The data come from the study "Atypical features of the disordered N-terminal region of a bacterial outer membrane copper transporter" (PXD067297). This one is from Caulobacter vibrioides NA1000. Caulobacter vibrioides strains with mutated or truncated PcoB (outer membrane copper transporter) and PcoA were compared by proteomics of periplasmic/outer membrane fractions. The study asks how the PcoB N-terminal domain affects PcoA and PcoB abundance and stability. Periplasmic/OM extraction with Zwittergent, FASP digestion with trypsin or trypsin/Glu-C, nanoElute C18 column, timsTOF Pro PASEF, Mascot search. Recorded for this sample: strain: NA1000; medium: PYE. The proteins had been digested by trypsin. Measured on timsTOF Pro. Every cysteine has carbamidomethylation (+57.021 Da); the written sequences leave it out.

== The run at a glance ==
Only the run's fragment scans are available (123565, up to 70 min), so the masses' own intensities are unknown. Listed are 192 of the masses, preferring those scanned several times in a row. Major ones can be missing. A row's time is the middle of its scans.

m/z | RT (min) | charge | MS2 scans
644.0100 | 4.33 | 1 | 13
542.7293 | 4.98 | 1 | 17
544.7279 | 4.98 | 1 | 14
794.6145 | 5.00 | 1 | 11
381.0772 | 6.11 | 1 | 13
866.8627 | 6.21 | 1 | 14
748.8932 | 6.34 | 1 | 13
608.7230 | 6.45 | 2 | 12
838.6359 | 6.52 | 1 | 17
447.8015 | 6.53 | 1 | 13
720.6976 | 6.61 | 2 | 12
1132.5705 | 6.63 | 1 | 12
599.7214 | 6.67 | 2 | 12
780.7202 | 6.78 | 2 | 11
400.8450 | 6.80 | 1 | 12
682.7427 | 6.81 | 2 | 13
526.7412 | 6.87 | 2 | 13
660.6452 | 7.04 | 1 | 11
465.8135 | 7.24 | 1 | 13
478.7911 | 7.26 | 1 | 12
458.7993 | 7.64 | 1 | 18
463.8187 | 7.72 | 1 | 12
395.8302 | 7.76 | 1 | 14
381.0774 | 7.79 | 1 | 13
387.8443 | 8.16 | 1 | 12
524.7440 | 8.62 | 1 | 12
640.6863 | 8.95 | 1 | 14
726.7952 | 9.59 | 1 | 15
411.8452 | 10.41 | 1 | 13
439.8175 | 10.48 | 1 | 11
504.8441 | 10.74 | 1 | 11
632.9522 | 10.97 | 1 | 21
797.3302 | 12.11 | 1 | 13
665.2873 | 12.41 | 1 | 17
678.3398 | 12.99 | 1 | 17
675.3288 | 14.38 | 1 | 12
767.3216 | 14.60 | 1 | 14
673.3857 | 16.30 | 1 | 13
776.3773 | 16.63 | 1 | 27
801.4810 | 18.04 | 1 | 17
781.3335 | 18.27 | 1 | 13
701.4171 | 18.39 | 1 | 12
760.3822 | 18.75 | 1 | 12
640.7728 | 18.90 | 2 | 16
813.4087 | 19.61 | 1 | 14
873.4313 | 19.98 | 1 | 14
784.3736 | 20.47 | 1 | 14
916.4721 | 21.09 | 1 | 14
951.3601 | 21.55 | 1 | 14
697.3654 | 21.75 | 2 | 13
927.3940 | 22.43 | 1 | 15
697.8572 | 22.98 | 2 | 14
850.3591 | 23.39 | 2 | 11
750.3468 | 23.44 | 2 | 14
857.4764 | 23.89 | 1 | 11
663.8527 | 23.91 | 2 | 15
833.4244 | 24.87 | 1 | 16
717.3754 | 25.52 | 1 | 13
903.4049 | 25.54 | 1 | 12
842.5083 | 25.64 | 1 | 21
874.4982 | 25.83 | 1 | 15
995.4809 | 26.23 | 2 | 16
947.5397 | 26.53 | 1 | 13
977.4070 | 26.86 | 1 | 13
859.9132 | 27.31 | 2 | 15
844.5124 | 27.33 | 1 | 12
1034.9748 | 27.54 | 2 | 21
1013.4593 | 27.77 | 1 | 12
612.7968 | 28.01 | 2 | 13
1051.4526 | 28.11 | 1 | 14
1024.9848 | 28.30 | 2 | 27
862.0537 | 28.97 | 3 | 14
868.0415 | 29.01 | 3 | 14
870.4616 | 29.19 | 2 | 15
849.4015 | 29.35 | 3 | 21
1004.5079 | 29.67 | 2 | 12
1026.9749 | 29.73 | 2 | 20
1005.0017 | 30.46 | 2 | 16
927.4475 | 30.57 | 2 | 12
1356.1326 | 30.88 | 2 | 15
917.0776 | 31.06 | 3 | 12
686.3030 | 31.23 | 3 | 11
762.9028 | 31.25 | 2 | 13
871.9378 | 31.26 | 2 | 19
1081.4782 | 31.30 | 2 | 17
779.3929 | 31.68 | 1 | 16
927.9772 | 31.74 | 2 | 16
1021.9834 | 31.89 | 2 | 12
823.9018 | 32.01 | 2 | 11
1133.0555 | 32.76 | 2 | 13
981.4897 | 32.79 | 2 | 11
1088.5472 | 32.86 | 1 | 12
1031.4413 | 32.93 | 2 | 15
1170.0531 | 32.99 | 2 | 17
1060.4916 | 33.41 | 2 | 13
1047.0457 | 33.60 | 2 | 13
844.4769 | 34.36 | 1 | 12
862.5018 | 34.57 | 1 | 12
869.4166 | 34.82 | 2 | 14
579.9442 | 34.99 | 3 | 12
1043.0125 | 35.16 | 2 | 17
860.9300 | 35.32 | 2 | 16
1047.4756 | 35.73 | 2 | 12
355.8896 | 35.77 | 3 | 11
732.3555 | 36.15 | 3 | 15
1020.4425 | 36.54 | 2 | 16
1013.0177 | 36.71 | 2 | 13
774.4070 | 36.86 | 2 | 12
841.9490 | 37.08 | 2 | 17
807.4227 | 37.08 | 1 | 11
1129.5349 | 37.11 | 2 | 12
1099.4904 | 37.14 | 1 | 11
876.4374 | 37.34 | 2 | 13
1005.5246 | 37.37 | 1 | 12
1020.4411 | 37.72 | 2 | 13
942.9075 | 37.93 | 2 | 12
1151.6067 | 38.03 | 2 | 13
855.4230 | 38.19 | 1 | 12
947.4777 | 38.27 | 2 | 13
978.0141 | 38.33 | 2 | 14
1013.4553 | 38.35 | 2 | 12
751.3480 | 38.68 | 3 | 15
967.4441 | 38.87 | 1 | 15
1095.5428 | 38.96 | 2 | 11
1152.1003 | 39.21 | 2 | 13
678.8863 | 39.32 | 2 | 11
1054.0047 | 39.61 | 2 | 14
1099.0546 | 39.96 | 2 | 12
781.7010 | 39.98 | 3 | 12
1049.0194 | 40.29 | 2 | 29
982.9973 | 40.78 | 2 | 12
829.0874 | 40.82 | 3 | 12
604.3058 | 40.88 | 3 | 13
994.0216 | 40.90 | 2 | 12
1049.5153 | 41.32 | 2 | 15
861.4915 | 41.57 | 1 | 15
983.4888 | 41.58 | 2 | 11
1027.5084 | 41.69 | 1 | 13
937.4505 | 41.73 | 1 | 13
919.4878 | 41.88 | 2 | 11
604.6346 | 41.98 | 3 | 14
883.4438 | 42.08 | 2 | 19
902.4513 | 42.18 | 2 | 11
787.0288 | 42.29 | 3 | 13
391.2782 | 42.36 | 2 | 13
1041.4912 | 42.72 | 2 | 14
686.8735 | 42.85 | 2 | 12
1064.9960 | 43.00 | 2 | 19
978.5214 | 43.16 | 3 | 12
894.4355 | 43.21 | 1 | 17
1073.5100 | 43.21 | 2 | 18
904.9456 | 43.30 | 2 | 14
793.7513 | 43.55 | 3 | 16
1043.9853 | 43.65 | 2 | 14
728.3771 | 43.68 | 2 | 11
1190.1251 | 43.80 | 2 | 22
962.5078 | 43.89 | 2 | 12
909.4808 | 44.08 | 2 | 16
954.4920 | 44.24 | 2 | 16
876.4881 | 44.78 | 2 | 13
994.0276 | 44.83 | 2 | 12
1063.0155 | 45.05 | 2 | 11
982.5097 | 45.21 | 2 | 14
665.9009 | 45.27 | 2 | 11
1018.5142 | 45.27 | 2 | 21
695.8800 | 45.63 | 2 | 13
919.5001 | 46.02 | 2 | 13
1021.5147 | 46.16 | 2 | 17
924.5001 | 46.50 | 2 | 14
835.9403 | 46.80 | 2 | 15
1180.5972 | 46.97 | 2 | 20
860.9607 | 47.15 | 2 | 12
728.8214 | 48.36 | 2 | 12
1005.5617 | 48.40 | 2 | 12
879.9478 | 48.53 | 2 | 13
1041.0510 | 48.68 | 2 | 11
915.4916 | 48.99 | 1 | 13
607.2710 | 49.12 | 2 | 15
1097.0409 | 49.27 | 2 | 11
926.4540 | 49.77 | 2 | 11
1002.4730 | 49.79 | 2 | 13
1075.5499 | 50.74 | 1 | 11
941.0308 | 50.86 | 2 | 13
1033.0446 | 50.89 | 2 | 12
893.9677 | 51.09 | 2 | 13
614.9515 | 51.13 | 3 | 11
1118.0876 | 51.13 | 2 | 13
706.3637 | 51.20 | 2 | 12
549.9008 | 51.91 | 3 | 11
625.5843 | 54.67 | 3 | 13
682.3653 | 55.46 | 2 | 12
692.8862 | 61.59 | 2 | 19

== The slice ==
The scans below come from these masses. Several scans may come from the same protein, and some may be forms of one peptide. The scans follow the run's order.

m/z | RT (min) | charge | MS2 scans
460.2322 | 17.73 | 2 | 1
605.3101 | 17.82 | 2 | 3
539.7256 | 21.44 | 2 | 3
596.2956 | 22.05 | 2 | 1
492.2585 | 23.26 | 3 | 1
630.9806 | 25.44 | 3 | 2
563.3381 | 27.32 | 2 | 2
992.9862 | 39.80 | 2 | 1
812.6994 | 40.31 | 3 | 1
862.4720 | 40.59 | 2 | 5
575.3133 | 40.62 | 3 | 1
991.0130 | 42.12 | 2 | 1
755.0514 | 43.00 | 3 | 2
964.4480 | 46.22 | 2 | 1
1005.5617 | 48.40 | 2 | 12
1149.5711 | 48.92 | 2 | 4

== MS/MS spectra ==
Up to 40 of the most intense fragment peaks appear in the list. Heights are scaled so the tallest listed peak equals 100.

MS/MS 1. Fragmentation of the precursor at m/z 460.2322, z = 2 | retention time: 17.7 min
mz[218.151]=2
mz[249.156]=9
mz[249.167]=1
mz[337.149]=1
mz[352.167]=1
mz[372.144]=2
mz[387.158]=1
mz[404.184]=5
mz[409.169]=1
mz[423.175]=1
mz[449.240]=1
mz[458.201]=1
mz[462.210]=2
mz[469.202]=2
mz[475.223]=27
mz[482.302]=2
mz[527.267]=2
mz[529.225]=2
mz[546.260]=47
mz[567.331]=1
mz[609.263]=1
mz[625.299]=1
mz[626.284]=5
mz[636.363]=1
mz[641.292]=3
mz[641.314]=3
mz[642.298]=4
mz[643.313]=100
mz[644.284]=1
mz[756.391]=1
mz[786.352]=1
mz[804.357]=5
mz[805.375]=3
Peak annotations: y3 at 404.184; y4 at 475.223; y5 at 546.260; y6 at 643.313; y7 at 756.391; y3-NH3 at 387.158; y4-NH3 at 458.201; y6-H2O at 625.299; y6-NH3 at 626.284; a2 at 249.156; int PAAND at 469.202
Leading candidate: YLPAANDR
Estimated confidence: firm, 99%
Not ruled out: none
Protein: Xaa-pro aminopeptidase (CCNA_01593, A0A0H3C8H0)

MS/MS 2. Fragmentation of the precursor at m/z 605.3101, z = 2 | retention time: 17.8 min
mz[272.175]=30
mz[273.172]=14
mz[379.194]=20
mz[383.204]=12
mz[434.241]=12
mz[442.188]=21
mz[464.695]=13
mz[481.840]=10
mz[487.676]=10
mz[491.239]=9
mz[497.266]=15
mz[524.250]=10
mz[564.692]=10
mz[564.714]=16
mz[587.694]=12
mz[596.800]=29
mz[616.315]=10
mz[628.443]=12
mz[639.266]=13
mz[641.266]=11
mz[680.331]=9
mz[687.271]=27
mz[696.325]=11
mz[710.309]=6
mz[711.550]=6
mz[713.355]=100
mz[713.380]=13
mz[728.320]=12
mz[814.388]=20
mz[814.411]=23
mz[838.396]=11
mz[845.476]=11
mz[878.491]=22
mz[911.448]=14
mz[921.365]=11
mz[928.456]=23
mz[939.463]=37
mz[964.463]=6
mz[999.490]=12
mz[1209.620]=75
Peak annotations: y2 at 272.175; y5 at 616.315; y6 at 713.355; y7 at 814.411; y8 at 928.456; y9 at 999.490; b5 at 497.266; y6-NH3 at 696.325; y9-H2O^2 at 491.239; b4-NH3 at 379.194; precursor-NH3^2 at 596.800
Leading candidate: PLANTPQTDPR
Estimated confidence: firm, 99%
Not ruled out: none
Protein: histidine kinase (phoR, A0A0H3C6G0)

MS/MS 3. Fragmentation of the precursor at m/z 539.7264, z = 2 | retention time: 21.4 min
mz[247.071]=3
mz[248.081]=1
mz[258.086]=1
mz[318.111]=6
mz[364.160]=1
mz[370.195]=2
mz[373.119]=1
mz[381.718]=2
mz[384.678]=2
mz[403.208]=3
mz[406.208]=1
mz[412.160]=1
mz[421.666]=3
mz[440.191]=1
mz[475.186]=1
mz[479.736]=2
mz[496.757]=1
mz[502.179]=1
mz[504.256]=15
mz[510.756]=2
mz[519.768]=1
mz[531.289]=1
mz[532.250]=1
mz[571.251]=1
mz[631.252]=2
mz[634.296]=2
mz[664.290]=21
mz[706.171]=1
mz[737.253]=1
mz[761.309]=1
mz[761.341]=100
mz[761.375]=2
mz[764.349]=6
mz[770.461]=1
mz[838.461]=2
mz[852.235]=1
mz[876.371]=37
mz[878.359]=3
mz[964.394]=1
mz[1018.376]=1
Peak annotations: y3 at 403.208; y4 at 504.256; y5 at 664.290; y6 at 761.341; y7 at 876.371; b3 at 318.111; int DPC at 373.119
Leading candidate: AMDPCTMPR
Estimated confidence: firm, 99%
Not ruled out: none
Protein: Xaa-pro aminopeptidase (CCNA_01593, A0A0H3C8H0)

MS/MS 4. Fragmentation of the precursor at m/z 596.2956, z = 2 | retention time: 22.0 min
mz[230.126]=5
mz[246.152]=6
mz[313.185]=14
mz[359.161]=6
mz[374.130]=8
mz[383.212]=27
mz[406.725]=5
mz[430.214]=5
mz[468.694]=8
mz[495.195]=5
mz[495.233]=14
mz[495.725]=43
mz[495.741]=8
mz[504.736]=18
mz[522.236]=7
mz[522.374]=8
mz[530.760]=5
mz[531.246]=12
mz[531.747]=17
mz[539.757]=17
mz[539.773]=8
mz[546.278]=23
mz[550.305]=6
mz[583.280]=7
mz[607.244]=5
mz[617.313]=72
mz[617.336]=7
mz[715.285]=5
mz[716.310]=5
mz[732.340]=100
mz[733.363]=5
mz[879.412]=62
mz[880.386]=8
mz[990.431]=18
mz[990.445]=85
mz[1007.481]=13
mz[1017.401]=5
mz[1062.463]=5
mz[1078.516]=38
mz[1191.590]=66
Peak annotations: y2 at 246.152; y3 at 383.212; y4 at 546.278; y5 at 617.313; y6 at 732.340; y7 at 879.412; y8 at 1007.481; y9 at 1078.516; y9^2 at 539.757; b3 at 313.185; y8-NH3 at 990.445; y8-H2O^2 at 495.233; y8-NH3^2 at 495.725; y9-H2O^2 at 530.760; y9-NH3^2 at 531.246; precursor at 1191.590
Leading candidate: IAQFDAYHAR
Estimated confidence: firm, 99%
Not ruled out: none
Protein: Xaa-pro aminopeptidase (CCNA_01593, A0A0H3C8H0)

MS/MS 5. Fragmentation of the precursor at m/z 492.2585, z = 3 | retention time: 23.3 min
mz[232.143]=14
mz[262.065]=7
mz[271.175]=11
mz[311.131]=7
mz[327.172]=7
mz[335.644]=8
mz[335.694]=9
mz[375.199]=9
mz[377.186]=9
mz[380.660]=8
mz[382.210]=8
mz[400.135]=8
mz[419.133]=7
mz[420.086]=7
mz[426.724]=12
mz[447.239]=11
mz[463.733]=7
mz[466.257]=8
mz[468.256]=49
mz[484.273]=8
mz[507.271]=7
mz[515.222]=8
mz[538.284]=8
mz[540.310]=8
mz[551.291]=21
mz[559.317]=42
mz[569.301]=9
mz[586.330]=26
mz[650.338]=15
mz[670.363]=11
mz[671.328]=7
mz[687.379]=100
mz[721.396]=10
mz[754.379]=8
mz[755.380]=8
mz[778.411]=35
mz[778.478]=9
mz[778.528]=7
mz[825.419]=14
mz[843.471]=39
Peak annotations: y6 at 650.338; y7 at 721.396; y8 at 778.411; b4 at 468.256; b5 at 569.301; b7 at 754.379; b8 at 825.419; b5-H2O at 551.291
Leading candidate: RPVDTQGAADFAVK
Estimated confidence: good, 90%
Not ruled out: none
Protein: TetR-family transcriptional regulator (CCNA_00811, A0A0H3C7V1)

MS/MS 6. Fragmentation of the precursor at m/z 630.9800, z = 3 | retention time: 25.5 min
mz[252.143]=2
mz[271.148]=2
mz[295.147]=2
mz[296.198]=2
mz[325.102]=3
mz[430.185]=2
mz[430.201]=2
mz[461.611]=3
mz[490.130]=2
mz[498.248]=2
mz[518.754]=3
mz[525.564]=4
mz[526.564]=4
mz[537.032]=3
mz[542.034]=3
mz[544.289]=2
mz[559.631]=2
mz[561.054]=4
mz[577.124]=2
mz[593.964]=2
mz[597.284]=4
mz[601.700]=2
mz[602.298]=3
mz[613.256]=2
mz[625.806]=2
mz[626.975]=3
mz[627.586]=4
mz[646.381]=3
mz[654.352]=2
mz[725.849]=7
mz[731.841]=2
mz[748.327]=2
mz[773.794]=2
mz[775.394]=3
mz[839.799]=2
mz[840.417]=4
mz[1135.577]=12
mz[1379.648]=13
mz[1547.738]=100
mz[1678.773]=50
Peak annotations: y9^2 at 518.754; y10 at 1135.577; y11^2 at 625.806; y12 at 1379.648; y13^2 at 725.849; y14 at 1547.738; y15 at 1678.773; y2-NH3 at 295.147
Leading candidate: IVMPAEDVPGGERPMHR
Estimated confidence: good, 90%
Not ruled out: none
Protein: Xaa-pro aminopeptidase (CCNA_01593, A0A0H3C8H0)

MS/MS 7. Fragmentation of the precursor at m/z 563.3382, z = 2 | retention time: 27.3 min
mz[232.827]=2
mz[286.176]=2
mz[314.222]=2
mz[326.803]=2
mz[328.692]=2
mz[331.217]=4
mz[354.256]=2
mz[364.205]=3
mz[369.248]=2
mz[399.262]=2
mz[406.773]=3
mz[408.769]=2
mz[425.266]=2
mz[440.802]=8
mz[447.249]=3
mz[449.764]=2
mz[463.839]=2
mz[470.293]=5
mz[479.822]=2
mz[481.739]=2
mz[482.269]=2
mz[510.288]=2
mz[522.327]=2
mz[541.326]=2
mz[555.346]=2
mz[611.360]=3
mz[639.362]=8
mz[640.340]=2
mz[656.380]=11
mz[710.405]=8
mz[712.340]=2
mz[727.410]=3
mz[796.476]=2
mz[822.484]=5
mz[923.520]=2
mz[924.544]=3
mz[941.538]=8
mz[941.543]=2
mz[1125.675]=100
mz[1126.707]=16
Peak annotations: y2 at 331.217; y5 at 656.380; y5^2 at 328.692; y6 at 727.410; y6^2 at 364.205; y8 at 941.543; b3 at 286.176; b4 at 399.262; b5 at 470.293; y5-NH3 at 639.362; y7-H2O at 822.484; y8-H2O at 923.520; int PIDR at 482.269
Leading candidate: ALTLAPIDRR
Estimated confidence: firm, 99%
Not ruled out: none
Protein: Xaa-pro aminopeptidase (CCNA_01593, A0A0H3C8H0)

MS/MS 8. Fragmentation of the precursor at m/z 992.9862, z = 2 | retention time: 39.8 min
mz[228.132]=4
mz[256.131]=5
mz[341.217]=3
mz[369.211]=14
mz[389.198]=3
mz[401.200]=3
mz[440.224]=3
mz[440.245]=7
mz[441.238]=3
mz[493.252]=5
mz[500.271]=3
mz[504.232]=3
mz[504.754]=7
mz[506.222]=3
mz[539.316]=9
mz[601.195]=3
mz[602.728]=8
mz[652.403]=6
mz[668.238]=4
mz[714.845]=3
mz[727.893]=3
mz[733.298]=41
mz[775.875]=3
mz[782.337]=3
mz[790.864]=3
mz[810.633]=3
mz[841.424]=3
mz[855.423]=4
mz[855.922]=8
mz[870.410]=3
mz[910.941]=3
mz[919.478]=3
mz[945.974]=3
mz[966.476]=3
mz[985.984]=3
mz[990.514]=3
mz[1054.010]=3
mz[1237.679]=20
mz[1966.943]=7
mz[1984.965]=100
Peak annotations: y4 at 389.198; y5 at 504.232; b3 at 256.131; b4 at 369.211; b5 at 440.245; b6 at 539.316; b7 at 652.403; b18^2 at 855.423; a3 at 228.132; a4 at 341.217; b18^2 iso1 at 855.922
Leading candidate: SPALAVIDTHAGAGGYDLAGE
Estimated confidence: good, 90%
Not ruled out: none
Protein: Ribosomal RNA large subunit methyltransferase J (rlmJ, A0A0H3C6L3)

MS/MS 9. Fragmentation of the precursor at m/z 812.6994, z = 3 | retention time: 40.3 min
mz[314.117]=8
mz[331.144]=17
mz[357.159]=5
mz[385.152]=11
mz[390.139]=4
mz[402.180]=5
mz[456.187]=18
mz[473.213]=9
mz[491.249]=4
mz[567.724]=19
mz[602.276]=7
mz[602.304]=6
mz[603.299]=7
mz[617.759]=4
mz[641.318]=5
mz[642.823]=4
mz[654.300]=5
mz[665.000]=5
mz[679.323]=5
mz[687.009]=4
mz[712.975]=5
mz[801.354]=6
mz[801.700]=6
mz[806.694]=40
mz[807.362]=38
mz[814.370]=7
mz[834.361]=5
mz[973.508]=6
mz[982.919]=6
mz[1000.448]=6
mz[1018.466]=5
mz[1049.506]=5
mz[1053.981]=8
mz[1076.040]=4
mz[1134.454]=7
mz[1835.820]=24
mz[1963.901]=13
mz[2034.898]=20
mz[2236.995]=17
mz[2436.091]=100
Peak annotations: y9 at 1134.454; y9^2 at 567.724; y16 at 1835.820; y17 at 1963.901; y18 at 2034.898; y20 at 2236.995; b3 at 331.144; b4 at 402.180; b5 at 473.213; b3-NH3 at 314.117; b4-NH3 at 385.152; b5-NH3 at 456.187; precursor-H2O^3 at 806.694; precursor at 2436.091
Leading candidate: QAMAAQGLDGFLVPHEDEHQNE
Estimated confidence: good, 90%
Not ruled out: none
Protein: Xaa-pro aminopeptidase (CCNA_01593, A0A0H3C8H0)

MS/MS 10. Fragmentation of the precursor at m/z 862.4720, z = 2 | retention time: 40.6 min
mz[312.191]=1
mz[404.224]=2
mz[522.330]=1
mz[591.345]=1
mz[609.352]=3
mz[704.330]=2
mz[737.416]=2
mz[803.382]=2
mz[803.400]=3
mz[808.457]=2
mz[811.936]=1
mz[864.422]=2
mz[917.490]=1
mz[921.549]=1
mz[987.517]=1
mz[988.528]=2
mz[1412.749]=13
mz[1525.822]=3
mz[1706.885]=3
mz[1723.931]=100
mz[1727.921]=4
Peak annotations: y4 at 404.224; y7 at 704.330; y8 at 803.400; y10 at 987.517; y14 at 1412.749; y15 at 1525.822; y16^2 at 811.936; b3 at 312.191; b5 at 522.330; b6 at 609.352; b7 at 737.416; b8 at 808.457; b9 at 921.549; b6-H2O at 591.345; precursor at 1723.931; y10 iso1 at 988.528
Leading candidate: TPLPLSQAIVNADGTAR
Estimated confidence: firm, 99%
Not ruled out: none
Protein: Xaa-pro aminopeptidase (CCNA_01593, A0A0H3C8H0)

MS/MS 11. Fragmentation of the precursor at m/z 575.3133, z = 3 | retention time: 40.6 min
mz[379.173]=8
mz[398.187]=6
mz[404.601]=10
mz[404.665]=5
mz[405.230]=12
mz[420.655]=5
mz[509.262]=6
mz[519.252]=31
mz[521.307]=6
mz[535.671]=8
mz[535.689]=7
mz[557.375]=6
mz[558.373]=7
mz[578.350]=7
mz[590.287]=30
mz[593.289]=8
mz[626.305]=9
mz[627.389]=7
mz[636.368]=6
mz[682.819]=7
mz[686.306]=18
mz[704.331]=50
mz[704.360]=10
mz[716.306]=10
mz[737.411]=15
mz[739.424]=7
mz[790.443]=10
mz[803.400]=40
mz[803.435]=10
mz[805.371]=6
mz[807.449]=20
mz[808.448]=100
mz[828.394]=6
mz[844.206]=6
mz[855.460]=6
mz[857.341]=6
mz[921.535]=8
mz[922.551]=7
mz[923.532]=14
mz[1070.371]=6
Same neutral mass as scan 10, in a different charge state and at about the same time. Shared peaks include that scan's b7, b8, b9, y7 and y8.
Peak annotations: y5 at 519.252; y6 at 590.287; y7 at 704.331; y8 at 803.400; b7 at 737.411; b8 at 808.448; b9 at 921.535; y12-NH3^2 at 593.289; y16-NH3^2 at 803.435; b8-H2O at 790.443; int PLPLSQ at 636.368
Leading candidate: TPLPLSQAIVNADGTAR
Estimated confidence: good, 90%
Not ruled out: none
Protein: Xaa-pro aminopeptidase (CCNA_01593, A0A0H3C8H0)

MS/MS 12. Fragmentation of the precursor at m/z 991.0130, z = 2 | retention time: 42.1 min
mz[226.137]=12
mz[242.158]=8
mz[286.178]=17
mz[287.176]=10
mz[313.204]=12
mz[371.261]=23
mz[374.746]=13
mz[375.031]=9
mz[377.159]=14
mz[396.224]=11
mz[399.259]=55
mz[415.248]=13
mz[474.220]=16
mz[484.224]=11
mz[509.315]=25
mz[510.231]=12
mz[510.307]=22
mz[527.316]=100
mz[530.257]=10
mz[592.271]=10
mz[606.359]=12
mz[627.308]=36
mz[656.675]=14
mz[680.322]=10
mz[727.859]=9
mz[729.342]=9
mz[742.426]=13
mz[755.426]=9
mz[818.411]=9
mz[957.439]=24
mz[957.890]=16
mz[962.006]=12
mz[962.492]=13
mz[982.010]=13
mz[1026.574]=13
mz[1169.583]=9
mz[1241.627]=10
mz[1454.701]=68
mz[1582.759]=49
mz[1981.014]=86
Peak annotations: y4 at 530.257; y5 at 627.308; y8 at 957.439; y10 at 1169.583; y13 at 1454.701; y13^2 at 727.859; y14 at 1582.759; b3 at 286.178; b4 at 399.259; b5 at 527.316; b5-H2O at 509.315; b6-H2O at 606.359; precursor-H2O^2 at 982.010; precursor at 1981.014; int LQPG at 396.224
Leading candidate: TIALQPGMIVSNEPGYYK
Estimated confidence: good, 90%
Not ruled out: none
Protein: Xaa-pro aminopeptidase (CCNA_01593, A0A0H3C8H0)

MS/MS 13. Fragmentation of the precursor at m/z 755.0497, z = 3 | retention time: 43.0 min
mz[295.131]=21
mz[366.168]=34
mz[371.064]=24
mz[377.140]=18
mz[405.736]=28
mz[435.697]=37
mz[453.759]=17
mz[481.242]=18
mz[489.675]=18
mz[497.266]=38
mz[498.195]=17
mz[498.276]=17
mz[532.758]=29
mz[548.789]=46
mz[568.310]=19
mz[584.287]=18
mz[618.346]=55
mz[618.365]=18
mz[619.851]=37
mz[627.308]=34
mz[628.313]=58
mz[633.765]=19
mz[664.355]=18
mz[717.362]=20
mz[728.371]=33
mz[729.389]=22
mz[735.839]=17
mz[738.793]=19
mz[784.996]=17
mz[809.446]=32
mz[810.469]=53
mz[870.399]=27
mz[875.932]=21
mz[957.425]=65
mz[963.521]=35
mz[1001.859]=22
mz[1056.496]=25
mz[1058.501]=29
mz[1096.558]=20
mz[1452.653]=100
Relative to scan 12, this peptide measures about 282.12 Da heavier. Recurring here: scan 12's y5 and y8. Moved by the same mass: scan 12's b5 to 809.446 (b8 here).
Peak annotations: y5 at 627.308; y7 at 870.399; y7^2 at 435.697; y8 at 957.425; y9 at 1056.496; y20^2 at 1096.558; b5 at 497.266; b6 at 568.310; b8 at 809.446; b10 at 963.521; b4-H2O at 366.168; b7-NH3 at 664.355; int PGMIV at 498.276
Leading candidate: APNTIALQPGMIVSNEPGYYK
Estimated confidence: good, 90%
Not ruled out: none
Protein: Xaa-pro aminopeptidase (CCNA_01593, A0A0H3C8H0)

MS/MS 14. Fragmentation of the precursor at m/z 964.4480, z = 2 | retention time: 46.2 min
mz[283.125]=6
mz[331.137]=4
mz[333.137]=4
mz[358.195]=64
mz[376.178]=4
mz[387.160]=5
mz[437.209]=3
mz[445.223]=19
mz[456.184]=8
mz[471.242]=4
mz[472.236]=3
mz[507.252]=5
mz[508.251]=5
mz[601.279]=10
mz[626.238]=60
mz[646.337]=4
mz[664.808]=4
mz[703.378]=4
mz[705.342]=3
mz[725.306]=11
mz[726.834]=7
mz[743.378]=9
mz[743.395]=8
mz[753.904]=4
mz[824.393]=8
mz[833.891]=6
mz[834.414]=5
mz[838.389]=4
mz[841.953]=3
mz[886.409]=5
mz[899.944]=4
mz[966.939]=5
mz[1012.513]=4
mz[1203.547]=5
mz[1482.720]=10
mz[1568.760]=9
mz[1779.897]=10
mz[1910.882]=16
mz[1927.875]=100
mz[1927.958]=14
Peak annotations: y5 at 626.238; y6 at 725.306; y7 at 838.389; b3 at 331.137; b6 at 601.279; b9 at 886.409; b5-NH3 at 456.184; b16-H2O^2 at 824.393; precursor at 1927.875
Leading candidate: QAMAAQGLDGFLVPHEDE
Estimated confidence: good, 85%
Not ruled out: none
Protein: Xaa-pro aminopeptidase (CCNA_01593, A0A0H3C8H0)

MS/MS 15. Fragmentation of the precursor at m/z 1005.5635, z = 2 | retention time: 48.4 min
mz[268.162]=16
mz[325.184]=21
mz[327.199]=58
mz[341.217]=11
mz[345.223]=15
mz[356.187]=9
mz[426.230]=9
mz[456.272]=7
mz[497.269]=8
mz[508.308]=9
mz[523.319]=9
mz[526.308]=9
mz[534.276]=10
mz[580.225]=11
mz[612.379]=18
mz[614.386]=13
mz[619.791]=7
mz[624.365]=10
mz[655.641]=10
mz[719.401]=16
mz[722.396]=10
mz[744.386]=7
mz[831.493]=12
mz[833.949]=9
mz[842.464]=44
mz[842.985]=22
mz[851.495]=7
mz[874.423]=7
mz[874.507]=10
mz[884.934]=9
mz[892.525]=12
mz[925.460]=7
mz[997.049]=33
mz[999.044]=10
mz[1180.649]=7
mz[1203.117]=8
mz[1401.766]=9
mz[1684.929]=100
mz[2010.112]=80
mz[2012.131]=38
Peak annotations: nothing assigned
Leading candidate: no peptide assigned

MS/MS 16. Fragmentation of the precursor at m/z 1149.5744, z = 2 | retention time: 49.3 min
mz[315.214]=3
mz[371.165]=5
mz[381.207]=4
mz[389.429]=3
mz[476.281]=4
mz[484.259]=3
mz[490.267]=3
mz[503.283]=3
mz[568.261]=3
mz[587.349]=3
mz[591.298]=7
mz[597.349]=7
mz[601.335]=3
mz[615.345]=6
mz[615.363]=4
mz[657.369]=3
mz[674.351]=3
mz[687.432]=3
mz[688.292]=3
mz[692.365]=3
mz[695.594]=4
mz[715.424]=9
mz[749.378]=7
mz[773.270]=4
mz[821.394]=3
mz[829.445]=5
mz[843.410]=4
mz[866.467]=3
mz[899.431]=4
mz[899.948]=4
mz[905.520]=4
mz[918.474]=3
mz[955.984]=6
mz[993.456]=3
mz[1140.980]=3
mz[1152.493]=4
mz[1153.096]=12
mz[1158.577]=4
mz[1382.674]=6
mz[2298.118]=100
Peak annotations: y4 at 490.267; y5 at 591.298; y6 at 692.365; y7 at 749.378; y13 at 1382.674; b6 at 615.345; b8 at 829.445; b12 at 1158.577; y6-H2O at 674.351; b5-H2O at 484.259; b6-H2O at 597.349; precursor at 2298.118
Leading candidate: MGSLLLVDSGGQYLDGTTDVTR
Estimated confidence: good, 90%
Not ruled out: none
Protein: Xaa-pro aminopeptidase (CCNA_01593, A0A0H3C8H0)

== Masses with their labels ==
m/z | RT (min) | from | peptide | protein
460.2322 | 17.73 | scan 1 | YLPAANDR | Xaa-pro aminopeptidase (A0A0H3C8H0)
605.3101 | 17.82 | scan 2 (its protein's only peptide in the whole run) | PLANTPQTDPR | phoR (rests on one peptide)
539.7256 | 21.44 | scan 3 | AMDPCTMPR | Xaa-pro aminopeptidase (A0A0H3C8H0)
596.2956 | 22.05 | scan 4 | IAQFDAYHAR | Xaa-pro aminopeptidase (A0A0H3C8H0)
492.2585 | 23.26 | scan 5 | RPVDTQGAADFAVK | TetR-family transcriptional regulator (A0A0H3C7V1)
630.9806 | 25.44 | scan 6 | IVMPAEDVPGGERPMHR | Xaa-pro aminopeptidase (A0A0H3C8H0)
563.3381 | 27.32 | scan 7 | ALTLAPIDRR | Xaa-pro aminopeptidase (A0A0H3C8H0)
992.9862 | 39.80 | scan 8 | SPALAVIDTHAGAGGYDLAGE | rlmJ
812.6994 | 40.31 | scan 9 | QAMAAQGLDGFLVPHEDEHQNE | Xaa-pro aminopeptidase (A0A0H3C8H0)
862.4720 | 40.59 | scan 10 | TPLPLSQAIVNADGTAR | Xaa-pro aminopeptidase (A0A0H3C8H0)
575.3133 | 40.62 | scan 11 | TPLPLSQAIVNADGTAR | Xaa-pro aminopeptidase (A0A0H3C8H0)
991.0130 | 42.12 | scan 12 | TIALQPGMIVSNEPGYYK | Xaa-pro aminopeptidase (A0A0H3C8H0)
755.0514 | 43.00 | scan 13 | APNTIALQPGMIVSNEPGYYK | Xaa-pro aminopeptidase (A0A0H3C8H0)
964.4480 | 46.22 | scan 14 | QAMAAQGLDGFLVPHEDE | Xaa-pro aminopeptidase (A0A0H3C8H0)
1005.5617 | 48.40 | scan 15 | unlabelled | -
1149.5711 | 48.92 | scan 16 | MGSLLLVDSGGQYLDGTTDVTR | Xaa-pro aminopeptidase (A0A0H3C8H0)

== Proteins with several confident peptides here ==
- Scans 1, 3, 4, 6, 7, 9, 10, 11, 12, 13, 14 and 16: 11 peptides of Xaa-pro aminopeptidase (CCNA_01593, A0A0H3C8H0). These scans cover residues 23-52, 220-236, 301-309, 398-419, 497-517, 530-546, 549-558 and 570-579 of its 603 residues.